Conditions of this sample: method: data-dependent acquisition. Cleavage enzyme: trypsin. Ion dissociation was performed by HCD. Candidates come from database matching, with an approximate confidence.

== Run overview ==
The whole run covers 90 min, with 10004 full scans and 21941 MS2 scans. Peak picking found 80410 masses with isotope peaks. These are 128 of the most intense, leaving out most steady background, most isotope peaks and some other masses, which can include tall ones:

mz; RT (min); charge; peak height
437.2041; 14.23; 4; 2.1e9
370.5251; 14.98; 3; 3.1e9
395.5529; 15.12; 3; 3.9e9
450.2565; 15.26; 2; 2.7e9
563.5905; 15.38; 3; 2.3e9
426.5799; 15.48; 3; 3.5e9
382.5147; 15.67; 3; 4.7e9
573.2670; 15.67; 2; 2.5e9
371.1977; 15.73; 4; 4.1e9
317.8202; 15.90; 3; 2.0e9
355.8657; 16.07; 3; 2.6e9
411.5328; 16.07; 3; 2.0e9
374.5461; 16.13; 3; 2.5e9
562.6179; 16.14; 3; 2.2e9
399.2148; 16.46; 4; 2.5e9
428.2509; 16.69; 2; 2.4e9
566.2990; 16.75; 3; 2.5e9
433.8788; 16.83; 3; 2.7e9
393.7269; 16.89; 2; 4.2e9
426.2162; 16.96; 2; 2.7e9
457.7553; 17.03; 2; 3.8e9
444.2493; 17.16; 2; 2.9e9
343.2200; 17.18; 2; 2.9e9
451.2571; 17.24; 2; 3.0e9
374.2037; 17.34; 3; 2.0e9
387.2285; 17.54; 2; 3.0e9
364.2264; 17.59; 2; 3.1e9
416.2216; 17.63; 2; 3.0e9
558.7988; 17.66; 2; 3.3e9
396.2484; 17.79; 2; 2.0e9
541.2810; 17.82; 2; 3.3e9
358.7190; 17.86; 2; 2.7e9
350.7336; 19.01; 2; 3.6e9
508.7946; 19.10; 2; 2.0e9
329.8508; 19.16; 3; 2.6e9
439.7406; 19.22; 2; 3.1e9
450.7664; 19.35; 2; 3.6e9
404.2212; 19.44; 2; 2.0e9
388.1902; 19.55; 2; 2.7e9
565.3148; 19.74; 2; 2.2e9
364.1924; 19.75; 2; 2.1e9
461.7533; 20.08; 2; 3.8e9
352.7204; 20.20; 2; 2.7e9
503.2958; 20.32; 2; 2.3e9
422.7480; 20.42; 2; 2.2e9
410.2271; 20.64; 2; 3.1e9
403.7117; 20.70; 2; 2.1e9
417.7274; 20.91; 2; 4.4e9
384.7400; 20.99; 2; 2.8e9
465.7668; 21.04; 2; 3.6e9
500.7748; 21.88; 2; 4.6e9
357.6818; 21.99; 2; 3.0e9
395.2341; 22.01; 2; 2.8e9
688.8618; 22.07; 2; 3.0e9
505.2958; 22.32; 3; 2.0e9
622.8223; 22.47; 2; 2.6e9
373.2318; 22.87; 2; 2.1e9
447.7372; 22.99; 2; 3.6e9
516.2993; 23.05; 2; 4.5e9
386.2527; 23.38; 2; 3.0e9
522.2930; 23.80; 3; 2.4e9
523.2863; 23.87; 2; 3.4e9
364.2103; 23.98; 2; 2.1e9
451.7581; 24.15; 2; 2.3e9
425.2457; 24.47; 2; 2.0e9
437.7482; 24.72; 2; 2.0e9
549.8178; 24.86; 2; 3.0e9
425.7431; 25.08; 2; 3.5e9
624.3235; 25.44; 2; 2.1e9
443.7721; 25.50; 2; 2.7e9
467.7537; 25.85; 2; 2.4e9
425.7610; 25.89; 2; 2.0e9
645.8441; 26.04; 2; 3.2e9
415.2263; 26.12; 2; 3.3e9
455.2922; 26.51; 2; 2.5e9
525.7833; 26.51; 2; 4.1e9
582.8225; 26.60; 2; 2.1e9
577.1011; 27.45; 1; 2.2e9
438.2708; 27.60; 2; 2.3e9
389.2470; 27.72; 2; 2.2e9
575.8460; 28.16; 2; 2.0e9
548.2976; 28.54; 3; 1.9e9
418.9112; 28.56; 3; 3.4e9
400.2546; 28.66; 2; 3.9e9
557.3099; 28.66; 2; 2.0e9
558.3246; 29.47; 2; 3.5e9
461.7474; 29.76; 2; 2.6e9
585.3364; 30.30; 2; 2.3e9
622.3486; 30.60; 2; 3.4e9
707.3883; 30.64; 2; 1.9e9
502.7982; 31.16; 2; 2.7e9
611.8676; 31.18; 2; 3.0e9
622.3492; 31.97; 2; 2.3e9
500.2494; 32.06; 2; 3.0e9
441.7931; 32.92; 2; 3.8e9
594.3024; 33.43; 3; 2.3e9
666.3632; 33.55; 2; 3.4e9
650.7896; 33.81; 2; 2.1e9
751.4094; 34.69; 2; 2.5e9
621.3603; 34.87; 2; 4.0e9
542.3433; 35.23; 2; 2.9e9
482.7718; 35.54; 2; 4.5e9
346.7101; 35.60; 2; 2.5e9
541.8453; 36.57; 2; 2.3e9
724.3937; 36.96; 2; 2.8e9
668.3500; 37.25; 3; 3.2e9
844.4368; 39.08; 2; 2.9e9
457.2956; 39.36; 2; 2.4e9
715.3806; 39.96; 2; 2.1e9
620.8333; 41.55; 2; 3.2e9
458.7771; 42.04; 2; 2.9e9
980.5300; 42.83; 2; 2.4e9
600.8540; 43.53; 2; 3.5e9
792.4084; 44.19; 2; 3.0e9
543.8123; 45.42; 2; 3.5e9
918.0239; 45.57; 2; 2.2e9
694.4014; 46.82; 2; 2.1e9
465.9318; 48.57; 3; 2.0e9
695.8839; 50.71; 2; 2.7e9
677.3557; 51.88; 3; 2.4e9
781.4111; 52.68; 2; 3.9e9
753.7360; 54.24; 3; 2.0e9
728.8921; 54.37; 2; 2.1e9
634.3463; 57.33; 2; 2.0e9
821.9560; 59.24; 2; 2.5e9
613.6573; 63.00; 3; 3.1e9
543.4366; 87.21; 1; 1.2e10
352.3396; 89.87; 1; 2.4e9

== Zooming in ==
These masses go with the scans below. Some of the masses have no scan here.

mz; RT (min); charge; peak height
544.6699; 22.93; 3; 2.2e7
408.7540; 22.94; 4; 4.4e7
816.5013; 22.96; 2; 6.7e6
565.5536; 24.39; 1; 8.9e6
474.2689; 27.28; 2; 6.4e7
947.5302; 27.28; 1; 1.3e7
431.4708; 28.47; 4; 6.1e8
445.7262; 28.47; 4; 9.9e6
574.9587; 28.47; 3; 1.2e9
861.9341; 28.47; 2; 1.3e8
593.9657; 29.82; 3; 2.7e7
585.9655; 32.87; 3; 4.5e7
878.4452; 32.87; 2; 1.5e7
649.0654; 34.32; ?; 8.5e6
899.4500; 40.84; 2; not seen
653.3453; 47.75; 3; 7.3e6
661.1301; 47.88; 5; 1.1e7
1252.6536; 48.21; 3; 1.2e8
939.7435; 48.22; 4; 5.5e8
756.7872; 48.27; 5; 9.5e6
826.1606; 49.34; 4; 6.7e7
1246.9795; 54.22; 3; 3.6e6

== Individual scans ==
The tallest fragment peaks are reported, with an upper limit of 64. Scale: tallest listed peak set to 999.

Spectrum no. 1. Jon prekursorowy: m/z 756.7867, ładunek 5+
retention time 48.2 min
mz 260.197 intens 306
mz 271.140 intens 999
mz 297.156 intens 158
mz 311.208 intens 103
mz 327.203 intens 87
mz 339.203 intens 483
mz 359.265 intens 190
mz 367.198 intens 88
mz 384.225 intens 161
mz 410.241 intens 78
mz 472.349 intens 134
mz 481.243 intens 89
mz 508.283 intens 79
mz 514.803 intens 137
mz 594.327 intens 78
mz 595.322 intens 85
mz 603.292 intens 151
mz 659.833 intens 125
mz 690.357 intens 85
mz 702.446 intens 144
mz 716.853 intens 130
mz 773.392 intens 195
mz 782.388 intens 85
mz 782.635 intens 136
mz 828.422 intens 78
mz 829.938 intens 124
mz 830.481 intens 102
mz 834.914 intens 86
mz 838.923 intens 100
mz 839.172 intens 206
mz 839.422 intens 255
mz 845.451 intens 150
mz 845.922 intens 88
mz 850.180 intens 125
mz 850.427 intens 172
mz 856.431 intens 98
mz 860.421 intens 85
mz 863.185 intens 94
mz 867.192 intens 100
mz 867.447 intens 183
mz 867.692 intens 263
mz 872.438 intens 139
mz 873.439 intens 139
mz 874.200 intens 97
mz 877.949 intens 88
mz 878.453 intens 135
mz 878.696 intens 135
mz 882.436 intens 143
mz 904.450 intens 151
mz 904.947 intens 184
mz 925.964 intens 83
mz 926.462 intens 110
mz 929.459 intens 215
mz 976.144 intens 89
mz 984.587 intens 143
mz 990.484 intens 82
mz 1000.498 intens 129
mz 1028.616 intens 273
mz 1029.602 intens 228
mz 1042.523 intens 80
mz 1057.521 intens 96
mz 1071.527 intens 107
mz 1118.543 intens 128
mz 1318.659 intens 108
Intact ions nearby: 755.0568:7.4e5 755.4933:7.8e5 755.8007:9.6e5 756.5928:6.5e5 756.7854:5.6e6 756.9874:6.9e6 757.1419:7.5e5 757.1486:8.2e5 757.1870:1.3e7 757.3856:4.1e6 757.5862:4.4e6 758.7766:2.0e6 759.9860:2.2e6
Proposed peptides:
1. GNVINLSLGFSHPVDHQLPAGITAEC(+57.02)PTQTEIVLK with an aluminium ion in place of three protons (+23.958 Da); the site is not settled [40%]
Explained peaks: 260.197 = y_2 | 359.265 = y_3 | 472.349 = y_4 | 702.446 = y_6 | 514.803 = y_9^2 | 926.462 = y_17^2 | 782.388 = y_21^3 | 990.484 = y_27^3 | 271.140 = b_3 | 384.225 = b_4 | 367.198 = b_4-NH3 | 481.243 = b_5-NH3 | 594.327 = b_6-NH3 | 327.203 = internal NVI | 339.203 = internal QLP | 410.241 = internal QLPA | 690.357 = internal PVDHQL

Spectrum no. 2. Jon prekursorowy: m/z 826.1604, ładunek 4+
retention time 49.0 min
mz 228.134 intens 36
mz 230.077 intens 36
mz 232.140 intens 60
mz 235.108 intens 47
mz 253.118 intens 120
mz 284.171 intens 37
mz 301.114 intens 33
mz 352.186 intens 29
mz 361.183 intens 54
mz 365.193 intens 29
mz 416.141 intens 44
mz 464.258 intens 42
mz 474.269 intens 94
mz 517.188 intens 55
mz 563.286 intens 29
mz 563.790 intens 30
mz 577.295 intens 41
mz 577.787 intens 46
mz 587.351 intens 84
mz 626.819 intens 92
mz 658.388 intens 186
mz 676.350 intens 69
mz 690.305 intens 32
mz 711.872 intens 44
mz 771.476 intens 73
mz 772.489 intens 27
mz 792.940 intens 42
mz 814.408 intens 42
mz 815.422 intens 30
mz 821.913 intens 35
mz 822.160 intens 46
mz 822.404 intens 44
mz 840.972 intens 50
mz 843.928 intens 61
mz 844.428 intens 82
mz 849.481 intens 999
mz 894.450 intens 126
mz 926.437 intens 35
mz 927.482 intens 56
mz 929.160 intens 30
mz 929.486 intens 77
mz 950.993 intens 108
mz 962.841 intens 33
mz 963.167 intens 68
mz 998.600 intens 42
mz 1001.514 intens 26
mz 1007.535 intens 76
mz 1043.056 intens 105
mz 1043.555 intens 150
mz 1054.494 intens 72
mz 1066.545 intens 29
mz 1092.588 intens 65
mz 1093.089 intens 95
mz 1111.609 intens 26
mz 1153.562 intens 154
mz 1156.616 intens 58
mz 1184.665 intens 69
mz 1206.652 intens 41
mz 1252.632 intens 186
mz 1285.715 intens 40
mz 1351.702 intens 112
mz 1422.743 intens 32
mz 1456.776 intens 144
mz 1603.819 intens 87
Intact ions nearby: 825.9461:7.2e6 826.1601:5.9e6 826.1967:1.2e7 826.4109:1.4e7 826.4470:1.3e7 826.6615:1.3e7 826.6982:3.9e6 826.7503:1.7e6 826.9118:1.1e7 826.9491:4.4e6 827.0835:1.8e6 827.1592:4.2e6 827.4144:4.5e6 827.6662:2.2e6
Proposed peptides:
1. DANDTGSTEVQVALLTAQINH(+57.02)LQGHFAEHK [35%]
Explained peaks: 284.171 = y_2 | 1066.545 = y_9 | 843.928 = y_14^2 | 894.450 = y_15^2 | 950.993 = y_16^2 | 1007.535 = y_17^2 | 1043.056 = y_18^2 | 1092.588 = y_19^2 | 1156.616 = y_20^2 | 929.160 = y_25^3 | 962.841 = y_26^3 | 301.114 = b_3 | 416.141 = b_4 | 517.188 = b_5 | 844.428 = y_14^2 isotope | 929.486 = y_25^3 isotope | 963.167 = y_26^3 isotope | 1043.555 = y_18^2 isotope | 1093.089 = y_19^2 isotope

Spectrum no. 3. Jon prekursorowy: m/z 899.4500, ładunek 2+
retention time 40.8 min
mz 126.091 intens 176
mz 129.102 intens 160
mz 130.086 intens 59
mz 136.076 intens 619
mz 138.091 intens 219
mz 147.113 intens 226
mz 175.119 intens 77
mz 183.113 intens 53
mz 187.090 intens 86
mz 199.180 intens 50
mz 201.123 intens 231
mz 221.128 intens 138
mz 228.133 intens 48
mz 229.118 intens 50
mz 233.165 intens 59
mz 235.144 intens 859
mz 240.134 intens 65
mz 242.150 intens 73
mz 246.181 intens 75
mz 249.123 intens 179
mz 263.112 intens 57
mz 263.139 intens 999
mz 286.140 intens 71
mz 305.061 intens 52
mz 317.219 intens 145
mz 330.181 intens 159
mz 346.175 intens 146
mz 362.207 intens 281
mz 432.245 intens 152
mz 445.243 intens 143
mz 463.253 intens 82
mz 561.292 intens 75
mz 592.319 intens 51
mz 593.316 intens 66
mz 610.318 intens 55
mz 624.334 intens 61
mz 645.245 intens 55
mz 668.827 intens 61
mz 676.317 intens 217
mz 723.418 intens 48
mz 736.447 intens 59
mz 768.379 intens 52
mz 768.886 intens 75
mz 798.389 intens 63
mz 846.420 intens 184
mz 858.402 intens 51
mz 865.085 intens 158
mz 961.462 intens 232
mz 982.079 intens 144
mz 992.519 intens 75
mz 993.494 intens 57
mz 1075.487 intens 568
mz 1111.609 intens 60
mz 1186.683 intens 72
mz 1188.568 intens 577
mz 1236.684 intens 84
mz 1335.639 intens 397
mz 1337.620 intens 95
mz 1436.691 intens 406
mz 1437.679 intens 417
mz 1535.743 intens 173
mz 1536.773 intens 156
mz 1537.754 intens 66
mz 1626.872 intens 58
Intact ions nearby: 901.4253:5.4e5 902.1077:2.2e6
Proposed peptides:
1. VYVTFLNDK(+42.01)DEDAVK [90%]
Explained peaks: 147.113 = y_1 | 246.181 = y_2 | 317.219 = y_3 | 432.245 = y_4 | 561.292 = y_5 | 676.317 = y_6 | 846.420 = y_7 | 961.462 = y_8 | 1075.487 = y_9 | 1188.568 = y_10 | 1335.639 = y_11 | 1436.691 = y_12 | 1535.743 = y_13 | 768.379 = y_13^2 | 263.139 = b_2 | 362.207 = b_3 | 463.253 = b_4 | 610.318 = b_5 | 723.418 = b_6 | 129.102 = y_1-H2O | 130.086 = y_1-NH3 | 445.243 = b_4-H2O | 592.319 = b_5-H2O | 235.144 = a_2 | 183.113 = internal VT-H2O | 201.123 = internal VT | 221.128 = internal TF-CO | 228.133 = internal LN | 249.123 = internal TF | 286.140 = internal DK(+42.01) | 126.091 = immonium K(ac)-NH3 | 136.076 = immonium Y | 768.886 = y_13^2 isotope

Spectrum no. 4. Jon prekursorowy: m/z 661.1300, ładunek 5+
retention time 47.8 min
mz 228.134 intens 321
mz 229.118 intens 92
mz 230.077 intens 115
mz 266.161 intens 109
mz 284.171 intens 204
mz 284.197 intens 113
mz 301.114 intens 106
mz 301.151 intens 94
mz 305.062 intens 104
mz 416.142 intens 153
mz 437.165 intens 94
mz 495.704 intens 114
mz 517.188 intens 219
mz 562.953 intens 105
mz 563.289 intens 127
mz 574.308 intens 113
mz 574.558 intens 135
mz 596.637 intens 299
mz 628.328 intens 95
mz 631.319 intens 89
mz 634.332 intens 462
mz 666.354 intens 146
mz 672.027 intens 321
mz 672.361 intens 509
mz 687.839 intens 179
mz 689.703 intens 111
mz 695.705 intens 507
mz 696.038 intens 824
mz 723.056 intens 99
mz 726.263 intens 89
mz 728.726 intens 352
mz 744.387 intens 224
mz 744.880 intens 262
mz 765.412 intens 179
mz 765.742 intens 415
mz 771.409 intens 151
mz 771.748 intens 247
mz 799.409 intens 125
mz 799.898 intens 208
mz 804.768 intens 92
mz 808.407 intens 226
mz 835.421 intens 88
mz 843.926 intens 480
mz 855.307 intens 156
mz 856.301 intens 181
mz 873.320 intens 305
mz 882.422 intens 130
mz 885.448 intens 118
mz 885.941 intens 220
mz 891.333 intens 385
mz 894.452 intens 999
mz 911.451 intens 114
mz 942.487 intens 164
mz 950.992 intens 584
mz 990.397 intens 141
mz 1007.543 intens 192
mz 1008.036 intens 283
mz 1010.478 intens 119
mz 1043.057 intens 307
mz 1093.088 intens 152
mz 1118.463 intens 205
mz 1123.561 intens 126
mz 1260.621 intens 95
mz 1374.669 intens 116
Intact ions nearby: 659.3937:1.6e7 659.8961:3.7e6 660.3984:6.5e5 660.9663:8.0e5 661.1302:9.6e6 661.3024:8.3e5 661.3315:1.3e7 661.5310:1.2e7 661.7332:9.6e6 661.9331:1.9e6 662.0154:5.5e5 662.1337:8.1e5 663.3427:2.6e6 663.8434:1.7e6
Proposed peptides:
1. DANDTGSTEVQVALLTAQINHLQGH(+57.02)FAEHK [70%]
Explained peaks: 284.171 = y_2 | 631.319 = y_5 | 882.422 = y_7 | 1010.478 = y_8 | 1123.561 = y_9 | 1260.621 = y_10 | 1374.669 = y_11 | 687.839 = y_11^2 | 744.387 = y_12^2 | 808.407 = y_13^2 | 843.926 = y_14^2 | 562.953 = y_14^3 | 894.452 = y_15^2 | 596.637 = y_15^3 | 950.992 = y_16^2 | 634.332 = y_16^3 | 1007.543 = y_17^2 | 672.027 = y_17^3 | 1043.057 = y_18^2 | 695.705 = y_18^3 | 728.726 = y_19^3 | 771.409 = y_20^3 | 301.114 = b_3 | 416.142 = b_4 | 517.188 = b_5 | 891.333 = b_9 | 990.397 = b_10 | 1118.463 = b_11 | 266.161 = y_2-H2O | 799.409 = y_13-H2O^2 | 799.898 = y_13-NH3^2 | 835.421 = y_14-NH3^2 | 885.448 = y_15-H2O^2 | 885.941 = y_15-NH3^2 | 942.487 = y_16-NH3^2 | 873.320 = b_9-H2O | 228.134 = internal VQ | 229.118 = internal EV | 230.077 = internal ND | 284.197 = internal VAL | 301.151 = internal TAQ | 563.289 = y_14^3 isotope | 672.361 = y_17^3 isotope | 696.038 = y_18^3 isotope | 771.748 = y_20^3 isotope | 1008.036 = y_17^2 isotope

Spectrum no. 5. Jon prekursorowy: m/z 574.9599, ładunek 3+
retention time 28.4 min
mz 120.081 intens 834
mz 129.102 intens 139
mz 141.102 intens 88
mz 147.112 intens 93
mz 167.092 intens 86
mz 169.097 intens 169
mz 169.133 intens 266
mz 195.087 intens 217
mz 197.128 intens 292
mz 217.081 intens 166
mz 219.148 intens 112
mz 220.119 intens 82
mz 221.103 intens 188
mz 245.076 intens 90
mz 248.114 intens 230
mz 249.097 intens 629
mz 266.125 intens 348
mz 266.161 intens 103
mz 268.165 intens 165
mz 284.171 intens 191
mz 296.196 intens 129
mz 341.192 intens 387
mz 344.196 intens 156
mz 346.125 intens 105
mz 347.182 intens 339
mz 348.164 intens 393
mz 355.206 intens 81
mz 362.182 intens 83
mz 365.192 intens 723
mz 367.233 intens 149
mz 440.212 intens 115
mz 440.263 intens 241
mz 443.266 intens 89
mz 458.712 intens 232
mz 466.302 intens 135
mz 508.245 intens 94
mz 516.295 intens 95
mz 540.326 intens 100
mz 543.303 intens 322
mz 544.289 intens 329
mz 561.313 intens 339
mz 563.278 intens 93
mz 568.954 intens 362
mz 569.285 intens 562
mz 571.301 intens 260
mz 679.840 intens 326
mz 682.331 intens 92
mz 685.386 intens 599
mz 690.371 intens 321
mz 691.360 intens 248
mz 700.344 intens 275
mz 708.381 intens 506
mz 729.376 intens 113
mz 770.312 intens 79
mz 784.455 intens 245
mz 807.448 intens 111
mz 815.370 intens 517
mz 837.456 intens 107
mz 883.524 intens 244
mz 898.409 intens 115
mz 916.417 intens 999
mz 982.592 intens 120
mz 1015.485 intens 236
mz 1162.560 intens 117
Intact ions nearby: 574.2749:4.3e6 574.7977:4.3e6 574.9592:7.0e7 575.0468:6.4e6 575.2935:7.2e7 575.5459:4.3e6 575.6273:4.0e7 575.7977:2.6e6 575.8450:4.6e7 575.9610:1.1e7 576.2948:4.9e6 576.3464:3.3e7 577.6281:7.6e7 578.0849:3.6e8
Proposed peptides:
1. QHVPVFVTDEMVGHK [99%]
Explained peaks: 147.112 = y_1 | 284.171 = y_2 | 341.192 = y_3 | 440.263 = y_4 | 571.301 = y_5 | 700.344 = y_6 | 815.370 = y_7 | 916.417 = y_8 | 458.712 = y_8^2 | 1015.485 = y_9 | 508.245 = y_9^2 | 1162.560 = y_10 | 679.840 = y_12^2 | 729.376 = y_13^2 | 266.125 = b_2 | 365.192 = b_3 | 561.313 = b_5 | 708.381 = b_6 | 807.448 = b_7 | 129.102 = y_1-H2O | 266.161 = y_2-H2O | 682.331 = y_6-H2O | 898.409 = y_8-H2O | 248.114 = b_2-H2O | 249.097 = b_2-NH3 | 347.182 = b_3-H2O | 348.164 = b_3-NH3 | 543.303 = b_5-H2O | 544.289 = b_5-NH3 | 690.371 = b_6-H2O | 691.360 = b_6-NH3 | 568.954 = precursor-H2O^3 | 569.285 = precursor-NH3^3 | 167.092 = internal GH-CO | 169.133 = internal VP-CO | 195.087 = internal GH | 197.128 = internal VP | 217.081 = internal TD | 245.076 = internal DE | 296.196 = internal VPV | 344.196 = internal PVF | 346.125 = internal TDE | 443.266 = internal VPVF | 120.081 = immonium F
Likely also present: APVVVPAGVDVK (2+, m/z 575.85): 169.097 = b_2 | 268.165 = b_3 | 367.233 = b_4 | 466.302 = b_5 | 685.386 = y_7 | 784.455 = y_8 | 883.524 = y_9 | 982.592 = y_10

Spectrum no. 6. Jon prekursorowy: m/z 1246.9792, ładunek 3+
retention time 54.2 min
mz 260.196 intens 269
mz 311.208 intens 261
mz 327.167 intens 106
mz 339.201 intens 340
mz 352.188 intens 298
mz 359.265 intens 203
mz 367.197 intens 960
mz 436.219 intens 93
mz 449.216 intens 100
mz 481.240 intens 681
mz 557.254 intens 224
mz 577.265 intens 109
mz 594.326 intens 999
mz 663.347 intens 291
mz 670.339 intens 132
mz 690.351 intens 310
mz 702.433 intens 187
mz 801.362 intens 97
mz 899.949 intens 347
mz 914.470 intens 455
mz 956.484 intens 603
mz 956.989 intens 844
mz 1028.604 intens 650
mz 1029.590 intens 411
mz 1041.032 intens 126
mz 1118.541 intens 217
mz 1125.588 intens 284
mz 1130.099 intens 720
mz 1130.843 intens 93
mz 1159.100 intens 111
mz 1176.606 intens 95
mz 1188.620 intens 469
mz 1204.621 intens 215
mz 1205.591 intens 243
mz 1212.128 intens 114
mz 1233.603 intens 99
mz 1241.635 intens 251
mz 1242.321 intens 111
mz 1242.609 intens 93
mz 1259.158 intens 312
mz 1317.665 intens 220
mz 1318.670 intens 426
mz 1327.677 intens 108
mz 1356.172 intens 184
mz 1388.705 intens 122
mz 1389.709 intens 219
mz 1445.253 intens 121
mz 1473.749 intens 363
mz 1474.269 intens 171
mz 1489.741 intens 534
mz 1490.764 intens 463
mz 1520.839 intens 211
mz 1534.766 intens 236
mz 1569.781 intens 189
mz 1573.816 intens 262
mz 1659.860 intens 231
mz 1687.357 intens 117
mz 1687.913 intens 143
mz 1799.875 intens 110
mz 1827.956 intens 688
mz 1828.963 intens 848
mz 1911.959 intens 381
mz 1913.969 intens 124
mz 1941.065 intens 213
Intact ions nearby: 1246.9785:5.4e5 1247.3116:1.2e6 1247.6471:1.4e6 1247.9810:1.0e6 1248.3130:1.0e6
Proposed peptides:
1. GN(-17.03)VINLSLGFSHPVDHQLPAGITAEC(+57.02)PTQTEIVLK [65%]
2. GNVIN(-17.03)LSLGFSHPVDHQLPAGITAEC(+57.02)PTQTEIVLK [5%]
The fragments leave the site open.
Explained peaks (best match): 260.196 = y_2 | 359.265 = y_3 | 702.433 = y_6 | 1028.604 = y_9 | 1188.620 = y_10 | 1317.665 = y_11 | 1388.705 = y_12 | 1489.741 = y_13 | 1659.860 = y_15 | 1827.956 = y_17 | 914.470 = y_17^2 | 1941.065 = y_18 | 1259.158 = y_23^2 | 1327.677 = y_24^2 | 367.197 = b_4 | 481.240 = b_5 | 594.326 = b_6 | 899.949 = b_17^2 | 1911.959 = b_18 | 956.484 = b_18^2 | 1125.588 = b_22^2 | 1356.172 = b_26^2 | 1569.781 = b_30^2 | 1318.670 = y_24-H2O^2 | 663.347 = b_7-H2O | 1204.621 = b_12-H2O | 1205.591 = b_12-NH3 | 339.201 = a_4 | 327.167 = internal PTQ | 449.216 = internal HPVD | 557.254 = internal PTQTE | 670.339 = internal PTQTEI | 690.351 = internal PVDHQL | 956.989 = b_18^2 isotope | 1828.963 = y_17 isotope

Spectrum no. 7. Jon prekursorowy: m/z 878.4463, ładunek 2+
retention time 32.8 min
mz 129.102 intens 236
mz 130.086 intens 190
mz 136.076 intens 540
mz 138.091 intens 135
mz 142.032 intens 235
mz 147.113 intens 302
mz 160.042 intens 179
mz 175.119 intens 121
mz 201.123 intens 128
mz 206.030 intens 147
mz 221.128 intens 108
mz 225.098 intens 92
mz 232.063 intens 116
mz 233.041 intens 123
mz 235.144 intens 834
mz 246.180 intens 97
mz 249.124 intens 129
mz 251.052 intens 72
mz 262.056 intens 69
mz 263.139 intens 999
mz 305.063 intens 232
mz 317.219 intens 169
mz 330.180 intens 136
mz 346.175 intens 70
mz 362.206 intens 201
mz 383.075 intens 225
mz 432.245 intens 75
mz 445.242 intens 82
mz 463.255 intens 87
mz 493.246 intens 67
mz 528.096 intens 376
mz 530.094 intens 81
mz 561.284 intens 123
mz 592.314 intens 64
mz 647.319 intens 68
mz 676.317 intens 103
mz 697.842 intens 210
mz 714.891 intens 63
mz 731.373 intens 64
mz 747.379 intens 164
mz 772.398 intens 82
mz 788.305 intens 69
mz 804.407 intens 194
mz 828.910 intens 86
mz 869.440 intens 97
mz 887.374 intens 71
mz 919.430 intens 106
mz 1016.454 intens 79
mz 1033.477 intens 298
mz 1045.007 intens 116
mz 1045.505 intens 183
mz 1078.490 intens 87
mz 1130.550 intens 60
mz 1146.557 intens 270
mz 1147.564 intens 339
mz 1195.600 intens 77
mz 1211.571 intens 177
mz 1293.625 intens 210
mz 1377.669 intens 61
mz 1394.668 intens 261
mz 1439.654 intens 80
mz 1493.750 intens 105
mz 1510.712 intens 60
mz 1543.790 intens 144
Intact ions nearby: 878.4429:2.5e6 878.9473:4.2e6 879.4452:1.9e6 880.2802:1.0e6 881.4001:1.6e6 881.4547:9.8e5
Compared with scan 3, this peptide measures about 42.01 Da lighter. The peaks in common include scan 3's b_3, b_4, y_1, y_2, y_3, y_4, y_5 and y_6. Moved by the same mass: that scan's y_7 to 804.407, y_9 to 1033.477, y_10 to 1146.557, y_11 to 1293.625, y_12 to 1394.668.
Proposed peptides:
1. VYVTFLNDKDEDAVK [99%]
Explained peaks: 147.113 = y_1 | 246.180 = y_2 | 317.219 = y_3 | 432.245 = y_4 | 561.284 = y_5 | 676.317 = y_6 | 804.407 = y_7 | 919.430 = y_8 | 1033.477 = y_9 | 1146.557 = y_10 | 1293.625 = y_11 | 647.319 = y_11^2 | 1394.668 = y_12 | 697.842 = y_12^2 | 1493.750 = y_13 | 747.379 = y_13^2 | 828.910 = y_14^2 | 263.139 = b_2 | 362.206 = b_3 | 463.255 = b_4 | 1195.600 = b_10 | 1439.654 = b_12 | 1510.712 = b_13 | 129.102 = y_1-H2O | 130.086 = y_1-NH3 | 1016.454 = y_9-NH3 | 1377.669 = y_12-NH3 | 445.242 = b_4-H2O | 592.314 = b_5-H2O | 235.144 = a_2 | 869.440 = precursor-H2O^2 | 201.123 = internal VT | 221.128 = internal TF-CO | 249.124 = internal TF | 136.076 = immonium Y | 1147.564 = y_10 isotope

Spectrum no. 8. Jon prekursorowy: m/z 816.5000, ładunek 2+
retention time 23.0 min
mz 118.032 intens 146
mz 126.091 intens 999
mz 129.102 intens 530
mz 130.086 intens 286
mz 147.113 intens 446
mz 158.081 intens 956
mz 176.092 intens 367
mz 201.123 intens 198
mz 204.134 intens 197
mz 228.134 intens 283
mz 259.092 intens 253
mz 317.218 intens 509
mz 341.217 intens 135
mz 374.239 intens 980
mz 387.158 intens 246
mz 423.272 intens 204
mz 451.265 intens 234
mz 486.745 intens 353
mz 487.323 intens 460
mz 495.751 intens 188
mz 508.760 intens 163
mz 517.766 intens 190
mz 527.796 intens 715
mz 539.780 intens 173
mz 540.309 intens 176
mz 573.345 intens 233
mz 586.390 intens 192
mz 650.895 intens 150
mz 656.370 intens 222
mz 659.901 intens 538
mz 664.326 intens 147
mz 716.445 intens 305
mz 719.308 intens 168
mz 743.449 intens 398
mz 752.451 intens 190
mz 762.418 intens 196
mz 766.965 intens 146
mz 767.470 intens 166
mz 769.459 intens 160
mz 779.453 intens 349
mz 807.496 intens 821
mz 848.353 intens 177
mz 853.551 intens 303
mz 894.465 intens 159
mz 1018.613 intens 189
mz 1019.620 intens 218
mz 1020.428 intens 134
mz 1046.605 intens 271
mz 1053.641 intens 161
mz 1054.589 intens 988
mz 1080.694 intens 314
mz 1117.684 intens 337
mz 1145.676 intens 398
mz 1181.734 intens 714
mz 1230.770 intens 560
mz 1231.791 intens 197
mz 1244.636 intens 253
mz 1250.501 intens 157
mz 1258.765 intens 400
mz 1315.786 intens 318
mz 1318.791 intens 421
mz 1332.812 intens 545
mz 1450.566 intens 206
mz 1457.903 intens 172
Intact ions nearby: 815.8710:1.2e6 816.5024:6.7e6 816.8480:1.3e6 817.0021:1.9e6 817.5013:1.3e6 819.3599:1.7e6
Proposed peptides:
1. VTIHTARPGIVIGK(+42.01)K [90%]
Explained peaks: 147.113 = y_1 | 317.218 = y_2 | 374.239 = y_3 | 487.323 = y_4 | 586.390 = y_5 | 853.551 = y_8 | 1080.694 = y_10 | 1181.734 = y_11 | 1318.791 = y_12 | 659.901 = y_12^2 | 716.445 = y_13^2 | 766.965 = y_14^2 | 201.123 = b_2 | 451.265 = b_4 | 779.453 = b_7 | 1046.605 = b_10 | 1145.676 = b_11 | 573.345 = b_11^2 | 1258.765 = b_12 | 1315.786 = b_13 | 743.449 = b_14^2 | 129.102 = y_1-H2O | 130.086 = y_1-NH3 | 650.895 = y_12-H2O^2 | 762.418 = b_7-NH3 | 423.272 = a_4 | 1018.613 = a_10 | 1117.684 = a_11 | 1230.770 = a_12 | 807.496 = precursor-H2O^2 | 228.134 = internal GK(+42.01) | 341.217 = internal IGK(+42.01) | 126.091 = immonium K(ac)-NH3 | 767.470 = y_14^2 isotope | 1019.620 = a_10 isotope

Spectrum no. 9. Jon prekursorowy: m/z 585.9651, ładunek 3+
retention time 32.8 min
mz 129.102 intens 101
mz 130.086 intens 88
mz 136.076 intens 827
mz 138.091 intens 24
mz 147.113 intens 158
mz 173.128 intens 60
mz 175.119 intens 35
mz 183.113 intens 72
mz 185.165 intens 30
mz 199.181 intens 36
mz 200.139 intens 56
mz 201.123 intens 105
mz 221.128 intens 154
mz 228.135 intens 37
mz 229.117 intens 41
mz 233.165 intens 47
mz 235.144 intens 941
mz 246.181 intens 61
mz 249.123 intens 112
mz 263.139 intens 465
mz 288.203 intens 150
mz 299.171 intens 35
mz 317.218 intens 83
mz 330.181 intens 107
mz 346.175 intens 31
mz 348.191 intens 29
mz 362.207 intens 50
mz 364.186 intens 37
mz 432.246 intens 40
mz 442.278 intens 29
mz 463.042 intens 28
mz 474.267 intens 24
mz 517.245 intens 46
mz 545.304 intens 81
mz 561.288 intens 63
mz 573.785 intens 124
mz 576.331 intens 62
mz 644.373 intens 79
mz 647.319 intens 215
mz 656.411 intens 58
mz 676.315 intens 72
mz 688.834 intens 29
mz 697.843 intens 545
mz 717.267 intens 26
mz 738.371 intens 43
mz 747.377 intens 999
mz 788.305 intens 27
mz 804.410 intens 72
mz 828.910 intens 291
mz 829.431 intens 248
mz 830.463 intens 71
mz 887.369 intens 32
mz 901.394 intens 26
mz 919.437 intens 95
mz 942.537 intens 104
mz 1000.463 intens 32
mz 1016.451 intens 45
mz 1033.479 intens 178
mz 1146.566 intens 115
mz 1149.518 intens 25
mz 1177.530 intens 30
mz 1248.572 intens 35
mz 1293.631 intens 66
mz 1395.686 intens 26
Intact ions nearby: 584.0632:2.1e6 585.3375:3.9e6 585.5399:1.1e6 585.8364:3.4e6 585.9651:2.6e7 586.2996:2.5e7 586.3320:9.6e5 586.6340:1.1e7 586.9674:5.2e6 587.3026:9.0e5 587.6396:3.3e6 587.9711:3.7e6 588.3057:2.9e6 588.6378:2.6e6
Same neutral mass as scan 7, in a different charge state and at about the same time. Recurring here: that scan's y_8, y_9, y_10, y_11, y_11^2, y_12^2, y_13^2 and y_14^2.
Proposed peptides:
1. VYVTFLNDKDEDAVK [99%]
Explained peaks: 147.113 = y_1 | 246.181 = y_2 | 317.218 = y_3 | 432.246 = y_4 | 561.288 = y_5 | 676.315 = y_6 | 804.410 = y_7 | 919.437 = y_8 | 1033.479 = y_9 | 517.245 = y_9^2 | 1146.566 = y_10 | 573.785 = y_10^2 | 1293.631 = y_11 | 647.319 = y_11^2 | 697.843 = y_12^2 | 747.377 = y_13^2 | 828.910 = y_14^2 | 263.139 = b_2 | 362.207 = b_3 | 129.102 = y_1-H2O | 130.086 = y_1-NH3 | 1016.451 = y_9-NH3 | 688.834 = y_12-H2O^2 | 738.371 = y_13-H2O^2 | 235.144 = a_2 | 173.128 = internal VT-CO | 183.113 = internal VT-H2O | 201.123 = internal VT | 221.128 = internal TF-CO | 249.123 = internal TF | 330.181 = internal VTF-H2O | 346.175 = internal YVT-H2O | 348.191 = internal VTF | 364.186 = internal YVT | 136.076 = immonium Y
Likely also present: QVIGQVAADLR (2+, m/z 585.34): 175.119 = y_1 | 228.135 = b_2 | 288.203 = y_2 | 474.267 = y_4 | 545.304 = y_5 | 644.373 = y_6 | 942.537 = y_9

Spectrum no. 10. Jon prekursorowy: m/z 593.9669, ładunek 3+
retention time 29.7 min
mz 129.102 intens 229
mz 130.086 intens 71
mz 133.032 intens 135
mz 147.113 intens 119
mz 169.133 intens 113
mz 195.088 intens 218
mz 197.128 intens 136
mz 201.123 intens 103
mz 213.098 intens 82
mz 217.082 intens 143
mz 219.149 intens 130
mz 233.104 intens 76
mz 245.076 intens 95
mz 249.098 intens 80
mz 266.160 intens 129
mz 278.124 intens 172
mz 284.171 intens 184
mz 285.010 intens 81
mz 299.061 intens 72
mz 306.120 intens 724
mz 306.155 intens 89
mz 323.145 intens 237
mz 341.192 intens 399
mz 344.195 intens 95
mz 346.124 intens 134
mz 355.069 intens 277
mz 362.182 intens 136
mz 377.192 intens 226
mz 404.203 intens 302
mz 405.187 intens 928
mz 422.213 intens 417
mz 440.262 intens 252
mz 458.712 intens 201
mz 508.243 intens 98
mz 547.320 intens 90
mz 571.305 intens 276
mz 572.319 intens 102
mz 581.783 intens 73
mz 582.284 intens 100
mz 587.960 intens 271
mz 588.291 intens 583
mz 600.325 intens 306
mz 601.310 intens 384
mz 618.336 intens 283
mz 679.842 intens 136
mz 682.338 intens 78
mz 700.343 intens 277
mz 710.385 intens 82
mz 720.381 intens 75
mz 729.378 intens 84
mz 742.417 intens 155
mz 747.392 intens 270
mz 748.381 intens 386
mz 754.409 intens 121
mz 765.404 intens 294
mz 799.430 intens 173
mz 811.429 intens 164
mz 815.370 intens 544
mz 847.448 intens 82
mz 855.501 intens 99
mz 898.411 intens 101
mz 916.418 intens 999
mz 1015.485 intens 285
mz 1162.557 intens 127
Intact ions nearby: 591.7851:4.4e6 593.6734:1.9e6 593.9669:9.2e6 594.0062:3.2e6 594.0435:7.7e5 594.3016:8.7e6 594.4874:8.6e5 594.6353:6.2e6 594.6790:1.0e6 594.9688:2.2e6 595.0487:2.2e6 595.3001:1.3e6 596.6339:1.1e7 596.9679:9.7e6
Against scan 5, this peptide measures about 57.02 Da heavier. The peaks in common include that scan's y_7, y_8, y_8^2, y_9, y_9^2, y_10, y_12^2 and y_13^2. Shifted by that mass: scan 5's b_2 to 323.145, b_3 to 422.213, b_5 to 618.336, b_6 to 765.404.
Proposed peptides:
1. QH(+57.02)VPVFVTDEMVGHK [65%]
2. (+57.02)-QHVPVFVTDEMVGHK [10%]
The fragments leave the site open.
Explained peaks (best match): 147.113 = y_1 | 284.171 = y_2 | 341.192 = y_3 | 440.262 = y_4 | 571.305 = y_5 | 700.343 = y_6 | 815.370 = y_7 | 916.418 = y_8 | 458.712 = y_8^2 | 1015.485 = y_9 | 508.243 = y_9^2 | 1162.557 = y_10 | 581.783 = y_10^2 | 679.842 = y_12^2 | 729.378 = y_13^2 | 323.145 = b_2 | 422.213 = b_3 | 618.336 = b_5 | 765.404 = b_6 | 129.102 = y_1-H2O | 130.086 = y_1-NH3 | 266.160 = y_2-H2O | 682.338 = y_6-H2O | 898.411 = y_8-H2O | 306.120 = b_2-NH3 | 404.203 = b_3-H2O | 405.187 = b_3-NH3 | 600.325 = b_5-H2O | 601.310 = b_5-NH3 | 747.392 = b_6-H2O | 748.381 = b_6-NH3 | 847.448 = b_7-NH3 | 587.960 = precursor-H2O^3 | 588.291 = precursor-NH3^3 | 169.133 = internal VP-CO | 195.088 = internal GH | 197.128 = internal VP | 201.123 = internal VT | 217.082 = internal TD | 245.076 = internal DE | 344.195 = internal PVF | 346.124 = internal TDE | 582.284 = y_10^2 isotope

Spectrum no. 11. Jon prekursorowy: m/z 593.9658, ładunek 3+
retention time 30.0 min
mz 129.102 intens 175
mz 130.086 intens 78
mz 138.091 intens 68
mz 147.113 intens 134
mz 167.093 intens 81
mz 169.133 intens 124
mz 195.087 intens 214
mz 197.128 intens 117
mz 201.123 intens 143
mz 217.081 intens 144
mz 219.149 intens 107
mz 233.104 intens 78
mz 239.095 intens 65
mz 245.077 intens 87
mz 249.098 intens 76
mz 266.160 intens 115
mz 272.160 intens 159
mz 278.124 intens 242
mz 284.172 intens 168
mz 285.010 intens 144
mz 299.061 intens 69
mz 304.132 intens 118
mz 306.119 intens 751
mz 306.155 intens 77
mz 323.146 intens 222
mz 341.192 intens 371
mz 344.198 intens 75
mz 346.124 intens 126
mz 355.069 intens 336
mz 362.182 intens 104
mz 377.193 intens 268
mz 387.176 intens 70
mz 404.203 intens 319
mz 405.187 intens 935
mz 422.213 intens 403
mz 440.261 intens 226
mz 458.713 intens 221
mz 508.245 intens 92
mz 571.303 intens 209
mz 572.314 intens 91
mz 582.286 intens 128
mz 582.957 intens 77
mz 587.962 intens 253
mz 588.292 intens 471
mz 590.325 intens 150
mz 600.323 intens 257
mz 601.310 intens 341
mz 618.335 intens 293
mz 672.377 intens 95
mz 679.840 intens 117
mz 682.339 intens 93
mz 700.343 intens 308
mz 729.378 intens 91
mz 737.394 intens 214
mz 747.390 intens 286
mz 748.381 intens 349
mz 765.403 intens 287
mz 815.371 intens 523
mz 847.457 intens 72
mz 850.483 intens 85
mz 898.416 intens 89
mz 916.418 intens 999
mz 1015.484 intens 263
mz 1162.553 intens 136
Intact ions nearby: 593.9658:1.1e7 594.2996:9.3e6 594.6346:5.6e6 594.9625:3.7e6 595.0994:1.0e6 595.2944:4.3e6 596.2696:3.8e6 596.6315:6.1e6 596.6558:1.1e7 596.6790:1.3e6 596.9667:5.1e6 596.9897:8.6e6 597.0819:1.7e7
Against scan 5, the neutral mass is about 57.02 Da heavier. Shared peaks include scan 5's y_7, y_8, y_8^2, y_9, y_9^2, y_10, y_12^2 and y_13^2. Moved by the same mass: that scan's b_2 to 323.146, b_3 to 422.213, b_5 to 618.335, b_6 to 765.403.
Proposed peptides:
1. QH(+57.02)VPVFVTDEMVGHK [60%]
2. (+57.02)-QHVPVFVTDEMVGHK [15%]
The fragments leave the site open.
Explained peaks (best match): 147.113 = y_1 | 284.172 = y_2 | 341.192 = y_3 | 440.261 = y_4 | 571.303 = y_5 | 700.343 = y_6 | 815.371 = y_7 | 916.418 = y_8 | 458.713 = y_8^2 | 1015.484 = y_9 | 508.245 = y_9^2 | 1162.553 = y_10 | 679.840 = y_12^2 | 729.378 = y_13^2 | 323.146 = b_2 | 422.213 = b_3 | 618.335 = b_5 | 765.403 = b_6 | 129.102 = y_1-H2O | 130.086 = y_1-NH3 | 266.160 = y_2-H2O | 682.339 = y_6-H2O | 898.416 = y_8-H2O | 306.119 = b_2-NH3 | 404.203 = b_3-H2O | 405.187 = b_3-NH3 | 600.323 = b_5-H2O | 601.310 = b_5-NH3 | 747.390 = b_6-H2O | 748.381 = b_6-NH3 | 587.962 = precursor-H2O^3 | 588.292 = precursor-NH3^3 | 167.093 = internal GH-CO | 169.133 = internal VP-CO | 195.087 = internal GH | 197.128 = internal VP | 201.123 = internal VT | 217.081 = internal TD | 245.077 = internal DE | 344.198 = internal PVF | 346.124 = internal TDE

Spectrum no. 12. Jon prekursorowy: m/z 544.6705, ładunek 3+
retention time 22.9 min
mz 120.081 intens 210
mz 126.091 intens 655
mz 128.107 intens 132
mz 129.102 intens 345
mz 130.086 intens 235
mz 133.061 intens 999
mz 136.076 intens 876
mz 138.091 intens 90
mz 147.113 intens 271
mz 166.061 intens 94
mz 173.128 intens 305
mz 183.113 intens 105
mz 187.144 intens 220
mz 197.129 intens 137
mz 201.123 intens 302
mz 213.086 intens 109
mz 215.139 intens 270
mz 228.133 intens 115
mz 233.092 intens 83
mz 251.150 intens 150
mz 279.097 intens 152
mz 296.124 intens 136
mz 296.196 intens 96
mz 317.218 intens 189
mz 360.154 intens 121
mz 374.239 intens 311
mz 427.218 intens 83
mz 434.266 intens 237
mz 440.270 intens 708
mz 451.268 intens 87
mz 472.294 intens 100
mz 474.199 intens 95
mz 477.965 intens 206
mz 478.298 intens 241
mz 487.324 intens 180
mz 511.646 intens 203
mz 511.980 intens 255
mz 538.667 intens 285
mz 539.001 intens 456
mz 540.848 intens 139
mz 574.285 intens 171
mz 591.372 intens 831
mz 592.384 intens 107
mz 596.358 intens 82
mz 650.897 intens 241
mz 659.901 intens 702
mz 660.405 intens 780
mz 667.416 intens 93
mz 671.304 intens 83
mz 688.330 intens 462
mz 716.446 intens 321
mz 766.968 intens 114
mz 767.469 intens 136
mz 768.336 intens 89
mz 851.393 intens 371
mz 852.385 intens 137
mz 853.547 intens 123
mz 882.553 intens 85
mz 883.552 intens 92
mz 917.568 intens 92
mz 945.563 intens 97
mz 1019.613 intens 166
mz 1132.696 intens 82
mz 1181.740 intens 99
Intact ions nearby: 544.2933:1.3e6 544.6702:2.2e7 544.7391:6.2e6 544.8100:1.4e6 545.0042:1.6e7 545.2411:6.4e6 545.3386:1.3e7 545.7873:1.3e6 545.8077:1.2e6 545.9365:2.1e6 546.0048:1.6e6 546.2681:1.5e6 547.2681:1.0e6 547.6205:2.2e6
The same neutral mass as scan 8, at another charge and at about the same time. Recurring here: that scan's y_2, y_3, y_4, y_8, y_11, y_12^2, y_13^2 and y_14^2.
Proposed peptides:
1. VTIHTARPGIVIGK(+42.01)K [90%]
Explained peaks: 147.113 = y_1 | 317.218 = y_2 | 374.239 = y_3 | 487.324 = y_4 | 853.547 = y_8 | 540.848 = y_10^2 | 1181.740 = y_11 | 591.372 = y_11^2 | 659.901 = y_12^2 | 440.270 = y_12^3 | 716.446 = y_13^2 | 477.965 = y_13^3 | 766.968 = y_14^2 | 511.646 = y_14^3 | 201.123 = b_2 | 451.268 = b_4 | 129.102 = y_1-H2O | 130.086 = y_1-NH3 | 650.897 = y_12-H2O^2 | 183.113 = b_2-H2O | 296.196 = b_3-H2O | 173.128 = a_2 | 538.667 = precursor-H2O^3 | 126.091 = immonium K(ac)-NH3 | 478.298 = y_13^3 isotope | 511.980 = y_14^3 isotope | 539.001 = precursor-H2O^3 isotope | 660.405 = y_12^2 isotope | 767.469 = y_14^2 isotope

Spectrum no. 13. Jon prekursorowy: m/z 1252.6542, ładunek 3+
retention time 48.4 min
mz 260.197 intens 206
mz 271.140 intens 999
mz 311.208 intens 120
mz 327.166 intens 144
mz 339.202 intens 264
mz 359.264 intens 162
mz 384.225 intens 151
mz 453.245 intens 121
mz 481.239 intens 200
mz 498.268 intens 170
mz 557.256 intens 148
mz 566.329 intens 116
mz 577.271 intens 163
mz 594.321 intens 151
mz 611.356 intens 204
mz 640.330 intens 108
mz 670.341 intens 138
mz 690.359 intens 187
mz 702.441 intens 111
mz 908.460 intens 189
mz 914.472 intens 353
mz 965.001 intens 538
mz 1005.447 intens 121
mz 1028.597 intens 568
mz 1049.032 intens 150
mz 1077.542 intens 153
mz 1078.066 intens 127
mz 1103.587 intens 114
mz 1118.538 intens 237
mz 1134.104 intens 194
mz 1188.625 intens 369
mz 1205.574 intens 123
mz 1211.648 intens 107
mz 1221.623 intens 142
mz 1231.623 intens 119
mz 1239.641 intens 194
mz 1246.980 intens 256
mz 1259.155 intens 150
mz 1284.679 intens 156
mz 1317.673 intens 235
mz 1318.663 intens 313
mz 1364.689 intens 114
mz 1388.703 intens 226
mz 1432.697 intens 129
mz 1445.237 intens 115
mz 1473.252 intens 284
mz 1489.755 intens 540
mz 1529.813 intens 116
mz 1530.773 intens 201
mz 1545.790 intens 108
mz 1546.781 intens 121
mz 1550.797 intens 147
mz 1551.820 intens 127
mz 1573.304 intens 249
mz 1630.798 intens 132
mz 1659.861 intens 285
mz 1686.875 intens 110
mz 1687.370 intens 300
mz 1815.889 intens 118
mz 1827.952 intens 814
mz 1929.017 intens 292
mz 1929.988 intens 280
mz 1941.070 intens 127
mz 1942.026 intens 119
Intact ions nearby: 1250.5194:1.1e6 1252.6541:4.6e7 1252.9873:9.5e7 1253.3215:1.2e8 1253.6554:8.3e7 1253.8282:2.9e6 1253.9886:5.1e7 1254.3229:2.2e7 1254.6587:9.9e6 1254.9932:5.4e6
Proposed peptides:
1. GNVINLSLGFSHPVDHQLPAGITAEC(+57.02)PTQTEIVLK [99%]
Explained peaks: 260.197 = y_2 | 359.264 = y_3 | 702.441 = y_6 | 1028.597 = y_9 | 1188.625 = y_10 | 1317.673 = y_11 | 1388.703 = y_12 | 1489.755 = y_13 | 1659.861 = y_15 | 1827.952 = y_17 | 914.472 = y_17^2 | 1941.070 = y_18 | 1103.587 = y_20^2 | 1259.155 = y_23^2 | 1473.252 = y_27^2 | 1529.813 = y_28^2 | 1573.304 = y_29^2 | 1686.875 = y_31^2 | 271.140 = b_3 | 384.225 = b_4 | 498.268 = b_5 | 611.356 = b_6 | 1239.641 = b_12 | 1550.797 = b_15 | 1815.889 = b_17 | 908.460 = b_17^2 | 1929.017 = b_18 | 965.001 = b_18^2 | 1049.032 = b_20^2 | 1077.542 = b_21^2 | 1134.104 = b_22^2 | 1284.679 = b_25^2 | 1364.689 = b_26^2 | 1318.663 = y_24-H2O^2 | 481.239 = b_5-NH3 | 594.321 = b_6-NH3 | 1221.623 = b_12-H2O | 1211.648 = b_24-NH3^2 | 1246.980 = precursor-NH3^3 | 327.166 = internal PTQ | 339.202 = internal QLP | 557.256 = internal PTQTE | 577.271 = internal PVDHQ | 670.341 = internal PTQTEI | 690.359 = internal PVDHQL | 1687.370 = y_31^2 isotope

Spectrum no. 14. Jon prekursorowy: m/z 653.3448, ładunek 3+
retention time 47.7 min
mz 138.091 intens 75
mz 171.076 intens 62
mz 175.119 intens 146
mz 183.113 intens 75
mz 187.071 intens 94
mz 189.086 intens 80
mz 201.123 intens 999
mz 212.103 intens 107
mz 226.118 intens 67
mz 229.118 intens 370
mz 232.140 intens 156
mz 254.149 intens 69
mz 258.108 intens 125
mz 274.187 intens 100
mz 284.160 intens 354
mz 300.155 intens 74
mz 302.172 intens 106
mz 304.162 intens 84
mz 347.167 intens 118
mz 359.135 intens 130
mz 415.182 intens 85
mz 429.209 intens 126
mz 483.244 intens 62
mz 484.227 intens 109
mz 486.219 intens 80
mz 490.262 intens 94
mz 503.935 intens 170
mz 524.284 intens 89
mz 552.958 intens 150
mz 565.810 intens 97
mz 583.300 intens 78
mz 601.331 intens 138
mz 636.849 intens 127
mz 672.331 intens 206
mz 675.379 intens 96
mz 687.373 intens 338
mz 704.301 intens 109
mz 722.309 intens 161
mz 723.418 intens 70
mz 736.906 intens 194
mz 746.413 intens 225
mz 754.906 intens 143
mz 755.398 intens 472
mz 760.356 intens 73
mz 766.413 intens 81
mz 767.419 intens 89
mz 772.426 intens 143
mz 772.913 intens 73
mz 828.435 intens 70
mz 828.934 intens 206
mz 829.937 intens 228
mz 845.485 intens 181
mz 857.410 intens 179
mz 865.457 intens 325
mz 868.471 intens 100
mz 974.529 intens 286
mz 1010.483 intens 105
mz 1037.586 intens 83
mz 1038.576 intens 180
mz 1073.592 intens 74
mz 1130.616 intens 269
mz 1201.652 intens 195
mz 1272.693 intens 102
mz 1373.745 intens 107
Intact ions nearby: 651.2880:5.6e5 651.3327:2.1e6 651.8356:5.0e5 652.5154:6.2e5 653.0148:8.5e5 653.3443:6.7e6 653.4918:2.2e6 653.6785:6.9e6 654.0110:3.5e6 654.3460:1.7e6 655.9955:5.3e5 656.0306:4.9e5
Proposed peptides:
1. DIADAVTAAGVEVAK(+57.02)SEVR [85%]
Explained peaks: 175.119 = y_1 | 274.187 = y_2 | 490.262 = y_4 | 675.379 = y_5 | 746.413 = y_6 | 845.485 = y_7 | 974.529 = y_8 | 1073.592 = y_9 | 1130.616 = y_10 | 565.810 = y_10^2 | 1201.652 = y_11 | 601.331 = y_11^2 | 1272.693 = y_12 | 636.849 = y_12^2 | 1373.745 = y_13 | 687.373 = y_13^2 | 736.906 = y_14^2 | 772.426 = y_15^2 | 829.937 = y_16^2 | 865.457 = y_17^2 | 229.118 = b_2 | 300.155 = b_3 | 415.182 = b_4 | 486.219 = b_5 | 201.123 = a_2 | 187.071 = internal AD | 258.108 = internal ADA

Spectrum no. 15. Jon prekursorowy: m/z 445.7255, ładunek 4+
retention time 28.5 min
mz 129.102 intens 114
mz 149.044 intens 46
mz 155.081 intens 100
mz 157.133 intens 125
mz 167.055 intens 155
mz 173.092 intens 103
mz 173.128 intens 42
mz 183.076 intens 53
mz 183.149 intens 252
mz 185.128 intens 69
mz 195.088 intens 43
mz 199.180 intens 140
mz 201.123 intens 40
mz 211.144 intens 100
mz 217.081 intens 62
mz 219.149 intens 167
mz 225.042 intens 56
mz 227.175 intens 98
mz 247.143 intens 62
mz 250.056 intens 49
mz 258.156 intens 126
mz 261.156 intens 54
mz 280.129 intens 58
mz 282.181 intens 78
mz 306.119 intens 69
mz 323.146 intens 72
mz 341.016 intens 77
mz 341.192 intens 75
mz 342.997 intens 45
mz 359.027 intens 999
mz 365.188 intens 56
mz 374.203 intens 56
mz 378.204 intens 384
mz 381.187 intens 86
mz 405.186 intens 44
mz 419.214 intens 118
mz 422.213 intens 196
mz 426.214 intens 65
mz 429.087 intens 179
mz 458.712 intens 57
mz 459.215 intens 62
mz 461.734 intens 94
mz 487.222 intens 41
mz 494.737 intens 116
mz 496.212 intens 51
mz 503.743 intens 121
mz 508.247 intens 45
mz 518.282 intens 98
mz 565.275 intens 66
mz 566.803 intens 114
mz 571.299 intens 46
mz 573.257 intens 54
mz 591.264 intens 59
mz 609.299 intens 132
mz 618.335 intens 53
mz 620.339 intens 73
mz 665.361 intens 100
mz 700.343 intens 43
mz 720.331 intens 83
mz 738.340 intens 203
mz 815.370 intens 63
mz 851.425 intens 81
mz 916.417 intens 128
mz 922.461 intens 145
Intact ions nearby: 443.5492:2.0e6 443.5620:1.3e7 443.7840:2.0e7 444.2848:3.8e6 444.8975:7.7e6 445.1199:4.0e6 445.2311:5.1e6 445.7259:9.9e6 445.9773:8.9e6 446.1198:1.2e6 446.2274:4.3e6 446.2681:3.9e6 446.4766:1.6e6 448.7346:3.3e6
Proposed peptides:
1. (+57.02)-QHVPVFVTDEMVGHK [25%]
2. QH(+57.02)VPVFVTDEMVGHK [10%]
The fragments leave the site open.
Explained peaks (best match): 341.192 = y_3 | 571.299 = y_5 | 700.343 = y_6 | 815.370 = y_7 | 916.417 = y_8 | 458.712 = y_8^2 | 508.247 = y_9^2 | 365.188 = y_13^4 | 323.146 = b_2 | 422.213 = b_3 | 618.335 = b_5 | 129.102 = y_1-H2O | 306.119 = b_2-NH3 | 405.186 = b_3-NH3 | 374.203 = b_6-H2O^2 | 459.215 = y_8^2 isotope

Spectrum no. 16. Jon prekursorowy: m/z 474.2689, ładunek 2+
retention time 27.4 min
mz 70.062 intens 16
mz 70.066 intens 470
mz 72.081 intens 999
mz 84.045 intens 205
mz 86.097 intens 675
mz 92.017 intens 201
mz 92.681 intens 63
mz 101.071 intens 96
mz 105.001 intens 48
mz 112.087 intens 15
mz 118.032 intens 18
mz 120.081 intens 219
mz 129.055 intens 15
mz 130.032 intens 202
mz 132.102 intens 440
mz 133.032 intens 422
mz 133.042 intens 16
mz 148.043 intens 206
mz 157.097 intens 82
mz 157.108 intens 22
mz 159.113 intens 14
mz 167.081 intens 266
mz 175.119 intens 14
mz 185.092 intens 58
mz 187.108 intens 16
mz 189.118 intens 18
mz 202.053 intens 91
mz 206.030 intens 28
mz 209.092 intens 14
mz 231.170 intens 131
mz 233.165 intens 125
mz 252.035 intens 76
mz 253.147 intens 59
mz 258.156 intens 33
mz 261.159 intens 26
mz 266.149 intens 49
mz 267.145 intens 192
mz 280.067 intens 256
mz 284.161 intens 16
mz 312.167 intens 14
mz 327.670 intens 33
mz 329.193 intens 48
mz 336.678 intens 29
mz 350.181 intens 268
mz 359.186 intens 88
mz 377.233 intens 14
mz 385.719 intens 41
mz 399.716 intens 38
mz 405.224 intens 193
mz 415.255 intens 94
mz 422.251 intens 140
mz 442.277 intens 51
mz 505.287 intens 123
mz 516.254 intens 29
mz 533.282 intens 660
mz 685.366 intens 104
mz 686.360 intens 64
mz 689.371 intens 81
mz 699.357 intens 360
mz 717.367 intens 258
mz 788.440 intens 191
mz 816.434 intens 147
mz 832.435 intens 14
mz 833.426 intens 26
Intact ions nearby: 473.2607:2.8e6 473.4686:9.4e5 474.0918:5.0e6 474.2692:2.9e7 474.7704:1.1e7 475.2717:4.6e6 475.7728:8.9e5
Proposed peptides:
1. RTFQPSVL [95%]
Explained peaks: 132.102 = y_1 | 231.170 = y_2 | 415.255 = y_4 | 258.156 = b_2 | 405.224 = b_3 | 533.282 = b_4 | 267.145 = b_4^2 | 717.367 = b_6 | 359.186 = b_6^2 | 816.434 = b_7 | 516.254 = b_4-NH3 | 699.357 = b_6-H2O | 350.181 = b_6-H2O^2 | 399.716 = b_7-H2O^2 | 377.233 = a_3 | 505.287 = a_4 | 689.371 = a_6 | 788.440 = a_7 | 157.097 = internal PS-CO | 159.113 = internal SV-CO | 167.081 = internal PS-H2O | 185.092 = internal PS | 187.108 = internal SV | 266.149 = internal PSV-H2O | 284.161 = internal PSV | 70.066 = immonium P | 72.081 = immonium V | 84.045 = immonium Q-NH3 | 86.097 = immonium L/I | 101.071 = immonium Q | 112.087 = immonium R-NH3 | 120.081 = immonium F

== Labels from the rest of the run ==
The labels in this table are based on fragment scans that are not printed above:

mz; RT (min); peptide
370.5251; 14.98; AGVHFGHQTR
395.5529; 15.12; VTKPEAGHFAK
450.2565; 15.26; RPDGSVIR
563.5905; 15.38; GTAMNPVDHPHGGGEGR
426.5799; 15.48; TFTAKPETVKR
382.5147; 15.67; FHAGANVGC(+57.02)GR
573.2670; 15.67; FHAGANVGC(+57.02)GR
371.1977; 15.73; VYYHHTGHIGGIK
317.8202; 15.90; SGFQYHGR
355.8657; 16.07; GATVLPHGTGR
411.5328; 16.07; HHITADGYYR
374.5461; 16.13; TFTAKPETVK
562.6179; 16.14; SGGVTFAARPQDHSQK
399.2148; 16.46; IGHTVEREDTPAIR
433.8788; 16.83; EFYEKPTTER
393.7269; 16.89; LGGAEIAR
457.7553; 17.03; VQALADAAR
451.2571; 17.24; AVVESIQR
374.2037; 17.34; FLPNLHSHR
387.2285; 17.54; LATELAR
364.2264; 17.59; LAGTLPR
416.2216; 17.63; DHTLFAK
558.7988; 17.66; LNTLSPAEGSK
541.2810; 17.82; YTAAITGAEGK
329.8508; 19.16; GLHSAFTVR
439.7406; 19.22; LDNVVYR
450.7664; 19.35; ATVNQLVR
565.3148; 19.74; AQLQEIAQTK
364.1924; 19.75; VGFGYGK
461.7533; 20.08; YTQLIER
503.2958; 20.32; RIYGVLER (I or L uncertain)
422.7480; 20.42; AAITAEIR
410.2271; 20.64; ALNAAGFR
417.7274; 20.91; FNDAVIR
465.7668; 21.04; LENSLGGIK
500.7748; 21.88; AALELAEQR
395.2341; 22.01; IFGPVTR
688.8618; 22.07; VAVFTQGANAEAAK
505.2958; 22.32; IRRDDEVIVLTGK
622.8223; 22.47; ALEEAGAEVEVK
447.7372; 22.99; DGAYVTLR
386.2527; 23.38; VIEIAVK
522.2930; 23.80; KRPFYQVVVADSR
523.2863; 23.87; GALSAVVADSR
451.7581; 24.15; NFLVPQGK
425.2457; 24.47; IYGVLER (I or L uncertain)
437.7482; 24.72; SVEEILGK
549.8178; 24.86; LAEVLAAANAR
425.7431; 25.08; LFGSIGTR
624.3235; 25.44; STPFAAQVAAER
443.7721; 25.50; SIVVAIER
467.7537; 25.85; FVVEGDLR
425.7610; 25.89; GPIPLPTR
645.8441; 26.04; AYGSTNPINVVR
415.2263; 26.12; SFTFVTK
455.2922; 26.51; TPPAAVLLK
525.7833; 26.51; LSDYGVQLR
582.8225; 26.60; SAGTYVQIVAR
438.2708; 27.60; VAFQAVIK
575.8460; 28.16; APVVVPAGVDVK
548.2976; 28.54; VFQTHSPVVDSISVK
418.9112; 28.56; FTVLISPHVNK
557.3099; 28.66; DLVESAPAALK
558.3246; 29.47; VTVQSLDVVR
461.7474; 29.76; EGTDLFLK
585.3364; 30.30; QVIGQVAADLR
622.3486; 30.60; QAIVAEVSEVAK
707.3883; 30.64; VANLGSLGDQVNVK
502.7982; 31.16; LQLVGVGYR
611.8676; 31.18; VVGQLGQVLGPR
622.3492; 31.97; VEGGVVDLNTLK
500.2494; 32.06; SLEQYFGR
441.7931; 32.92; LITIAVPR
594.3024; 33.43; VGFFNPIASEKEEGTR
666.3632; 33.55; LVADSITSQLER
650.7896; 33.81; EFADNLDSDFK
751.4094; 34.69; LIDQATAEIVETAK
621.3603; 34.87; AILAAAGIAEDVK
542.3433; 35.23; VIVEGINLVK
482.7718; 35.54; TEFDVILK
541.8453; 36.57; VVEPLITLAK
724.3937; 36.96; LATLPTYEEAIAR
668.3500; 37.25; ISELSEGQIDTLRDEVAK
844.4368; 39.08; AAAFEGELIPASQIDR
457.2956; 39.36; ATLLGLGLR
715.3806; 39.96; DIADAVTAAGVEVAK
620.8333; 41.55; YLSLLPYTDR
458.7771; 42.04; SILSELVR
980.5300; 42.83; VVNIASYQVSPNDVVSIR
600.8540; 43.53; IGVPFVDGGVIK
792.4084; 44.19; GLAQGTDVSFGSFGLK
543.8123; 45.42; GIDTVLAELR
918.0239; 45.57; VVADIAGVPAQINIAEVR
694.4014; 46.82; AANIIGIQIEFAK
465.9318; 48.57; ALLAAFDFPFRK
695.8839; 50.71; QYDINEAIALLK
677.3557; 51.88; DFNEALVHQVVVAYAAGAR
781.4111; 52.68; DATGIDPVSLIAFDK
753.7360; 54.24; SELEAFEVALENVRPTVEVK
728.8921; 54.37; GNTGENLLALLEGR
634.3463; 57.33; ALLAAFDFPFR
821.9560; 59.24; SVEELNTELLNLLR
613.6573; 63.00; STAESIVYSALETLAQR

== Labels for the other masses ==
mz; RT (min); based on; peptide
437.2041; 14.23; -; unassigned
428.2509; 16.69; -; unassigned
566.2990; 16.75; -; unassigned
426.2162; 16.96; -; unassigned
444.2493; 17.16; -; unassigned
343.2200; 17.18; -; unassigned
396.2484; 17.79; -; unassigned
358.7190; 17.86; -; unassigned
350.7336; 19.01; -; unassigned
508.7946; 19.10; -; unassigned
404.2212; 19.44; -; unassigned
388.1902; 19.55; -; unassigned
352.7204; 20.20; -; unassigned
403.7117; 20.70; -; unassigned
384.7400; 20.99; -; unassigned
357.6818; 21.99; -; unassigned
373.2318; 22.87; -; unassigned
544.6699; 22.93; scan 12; VTIHTARPGIVIGK(+42.01)K
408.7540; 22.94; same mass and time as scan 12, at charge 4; VTIHTARPGIVIGK(+42.01)K
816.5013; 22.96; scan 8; VTIHTARPGIVIGK(+42.01)K
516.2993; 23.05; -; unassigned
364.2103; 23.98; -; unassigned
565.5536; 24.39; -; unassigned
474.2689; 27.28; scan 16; RTFQPSVL
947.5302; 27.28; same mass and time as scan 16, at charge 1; RTFQPSVL
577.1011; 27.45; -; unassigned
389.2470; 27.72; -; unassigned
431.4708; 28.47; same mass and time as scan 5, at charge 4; QHVPVFVTDEMVGHK
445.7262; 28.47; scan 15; (+57.02)-QHVPVFVTDEMVGHK (only a guess)
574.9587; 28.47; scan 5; QHVPVFVTDEMVGHK
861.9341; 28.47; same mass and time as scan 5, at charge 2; QHVPVFVTDEMVGHK
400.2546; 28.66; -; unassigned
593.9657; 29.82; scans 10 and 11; QH(+57.02)VPVFVTDEMVGHK (uncertain)
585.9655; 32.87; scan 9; VYVTFLNDKDEDAVK
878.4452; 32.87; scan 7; VYVTFLNDKDEDAVK
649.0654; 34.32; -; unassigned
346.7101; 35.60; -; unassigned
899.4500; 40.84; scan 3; VYVTFLNDK(+42.01)DEDAVK
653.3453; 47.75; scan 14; DIADAVTAAGVEVAK(+57.02)SEVR
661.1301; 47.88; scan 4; DANDTGSTEVQVALLTAQINHLQGH(+57.02)FAEHK (uncertain)
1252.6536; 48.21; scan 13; GNVINLSLGFSHPVDHQLPAGITAEC(+57.02)PTQTEIVLK
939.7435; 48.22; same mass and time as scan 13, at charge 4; GNVINLSLGFSHPVDHQLPAGITAEC(+57.02)PTQTEIVLK
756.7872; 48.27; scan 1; GNVINLSLGFSHPVDHQLPAGITAEC(+57.02)PTQTEIVLK with an aluminium ion in place of three protons (+23.958 Da); the site is not settled (only a guess)
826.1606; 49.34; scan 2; DANDTGSTEVQVALLTAQINH(+57.02)LQGHFAEHK (only a guess)
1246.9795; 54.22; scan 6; GN(-17.03)VINLSLGFSHPVDHQLPAGITAEC(+57.02)PTQTEIVLK (uncertain)
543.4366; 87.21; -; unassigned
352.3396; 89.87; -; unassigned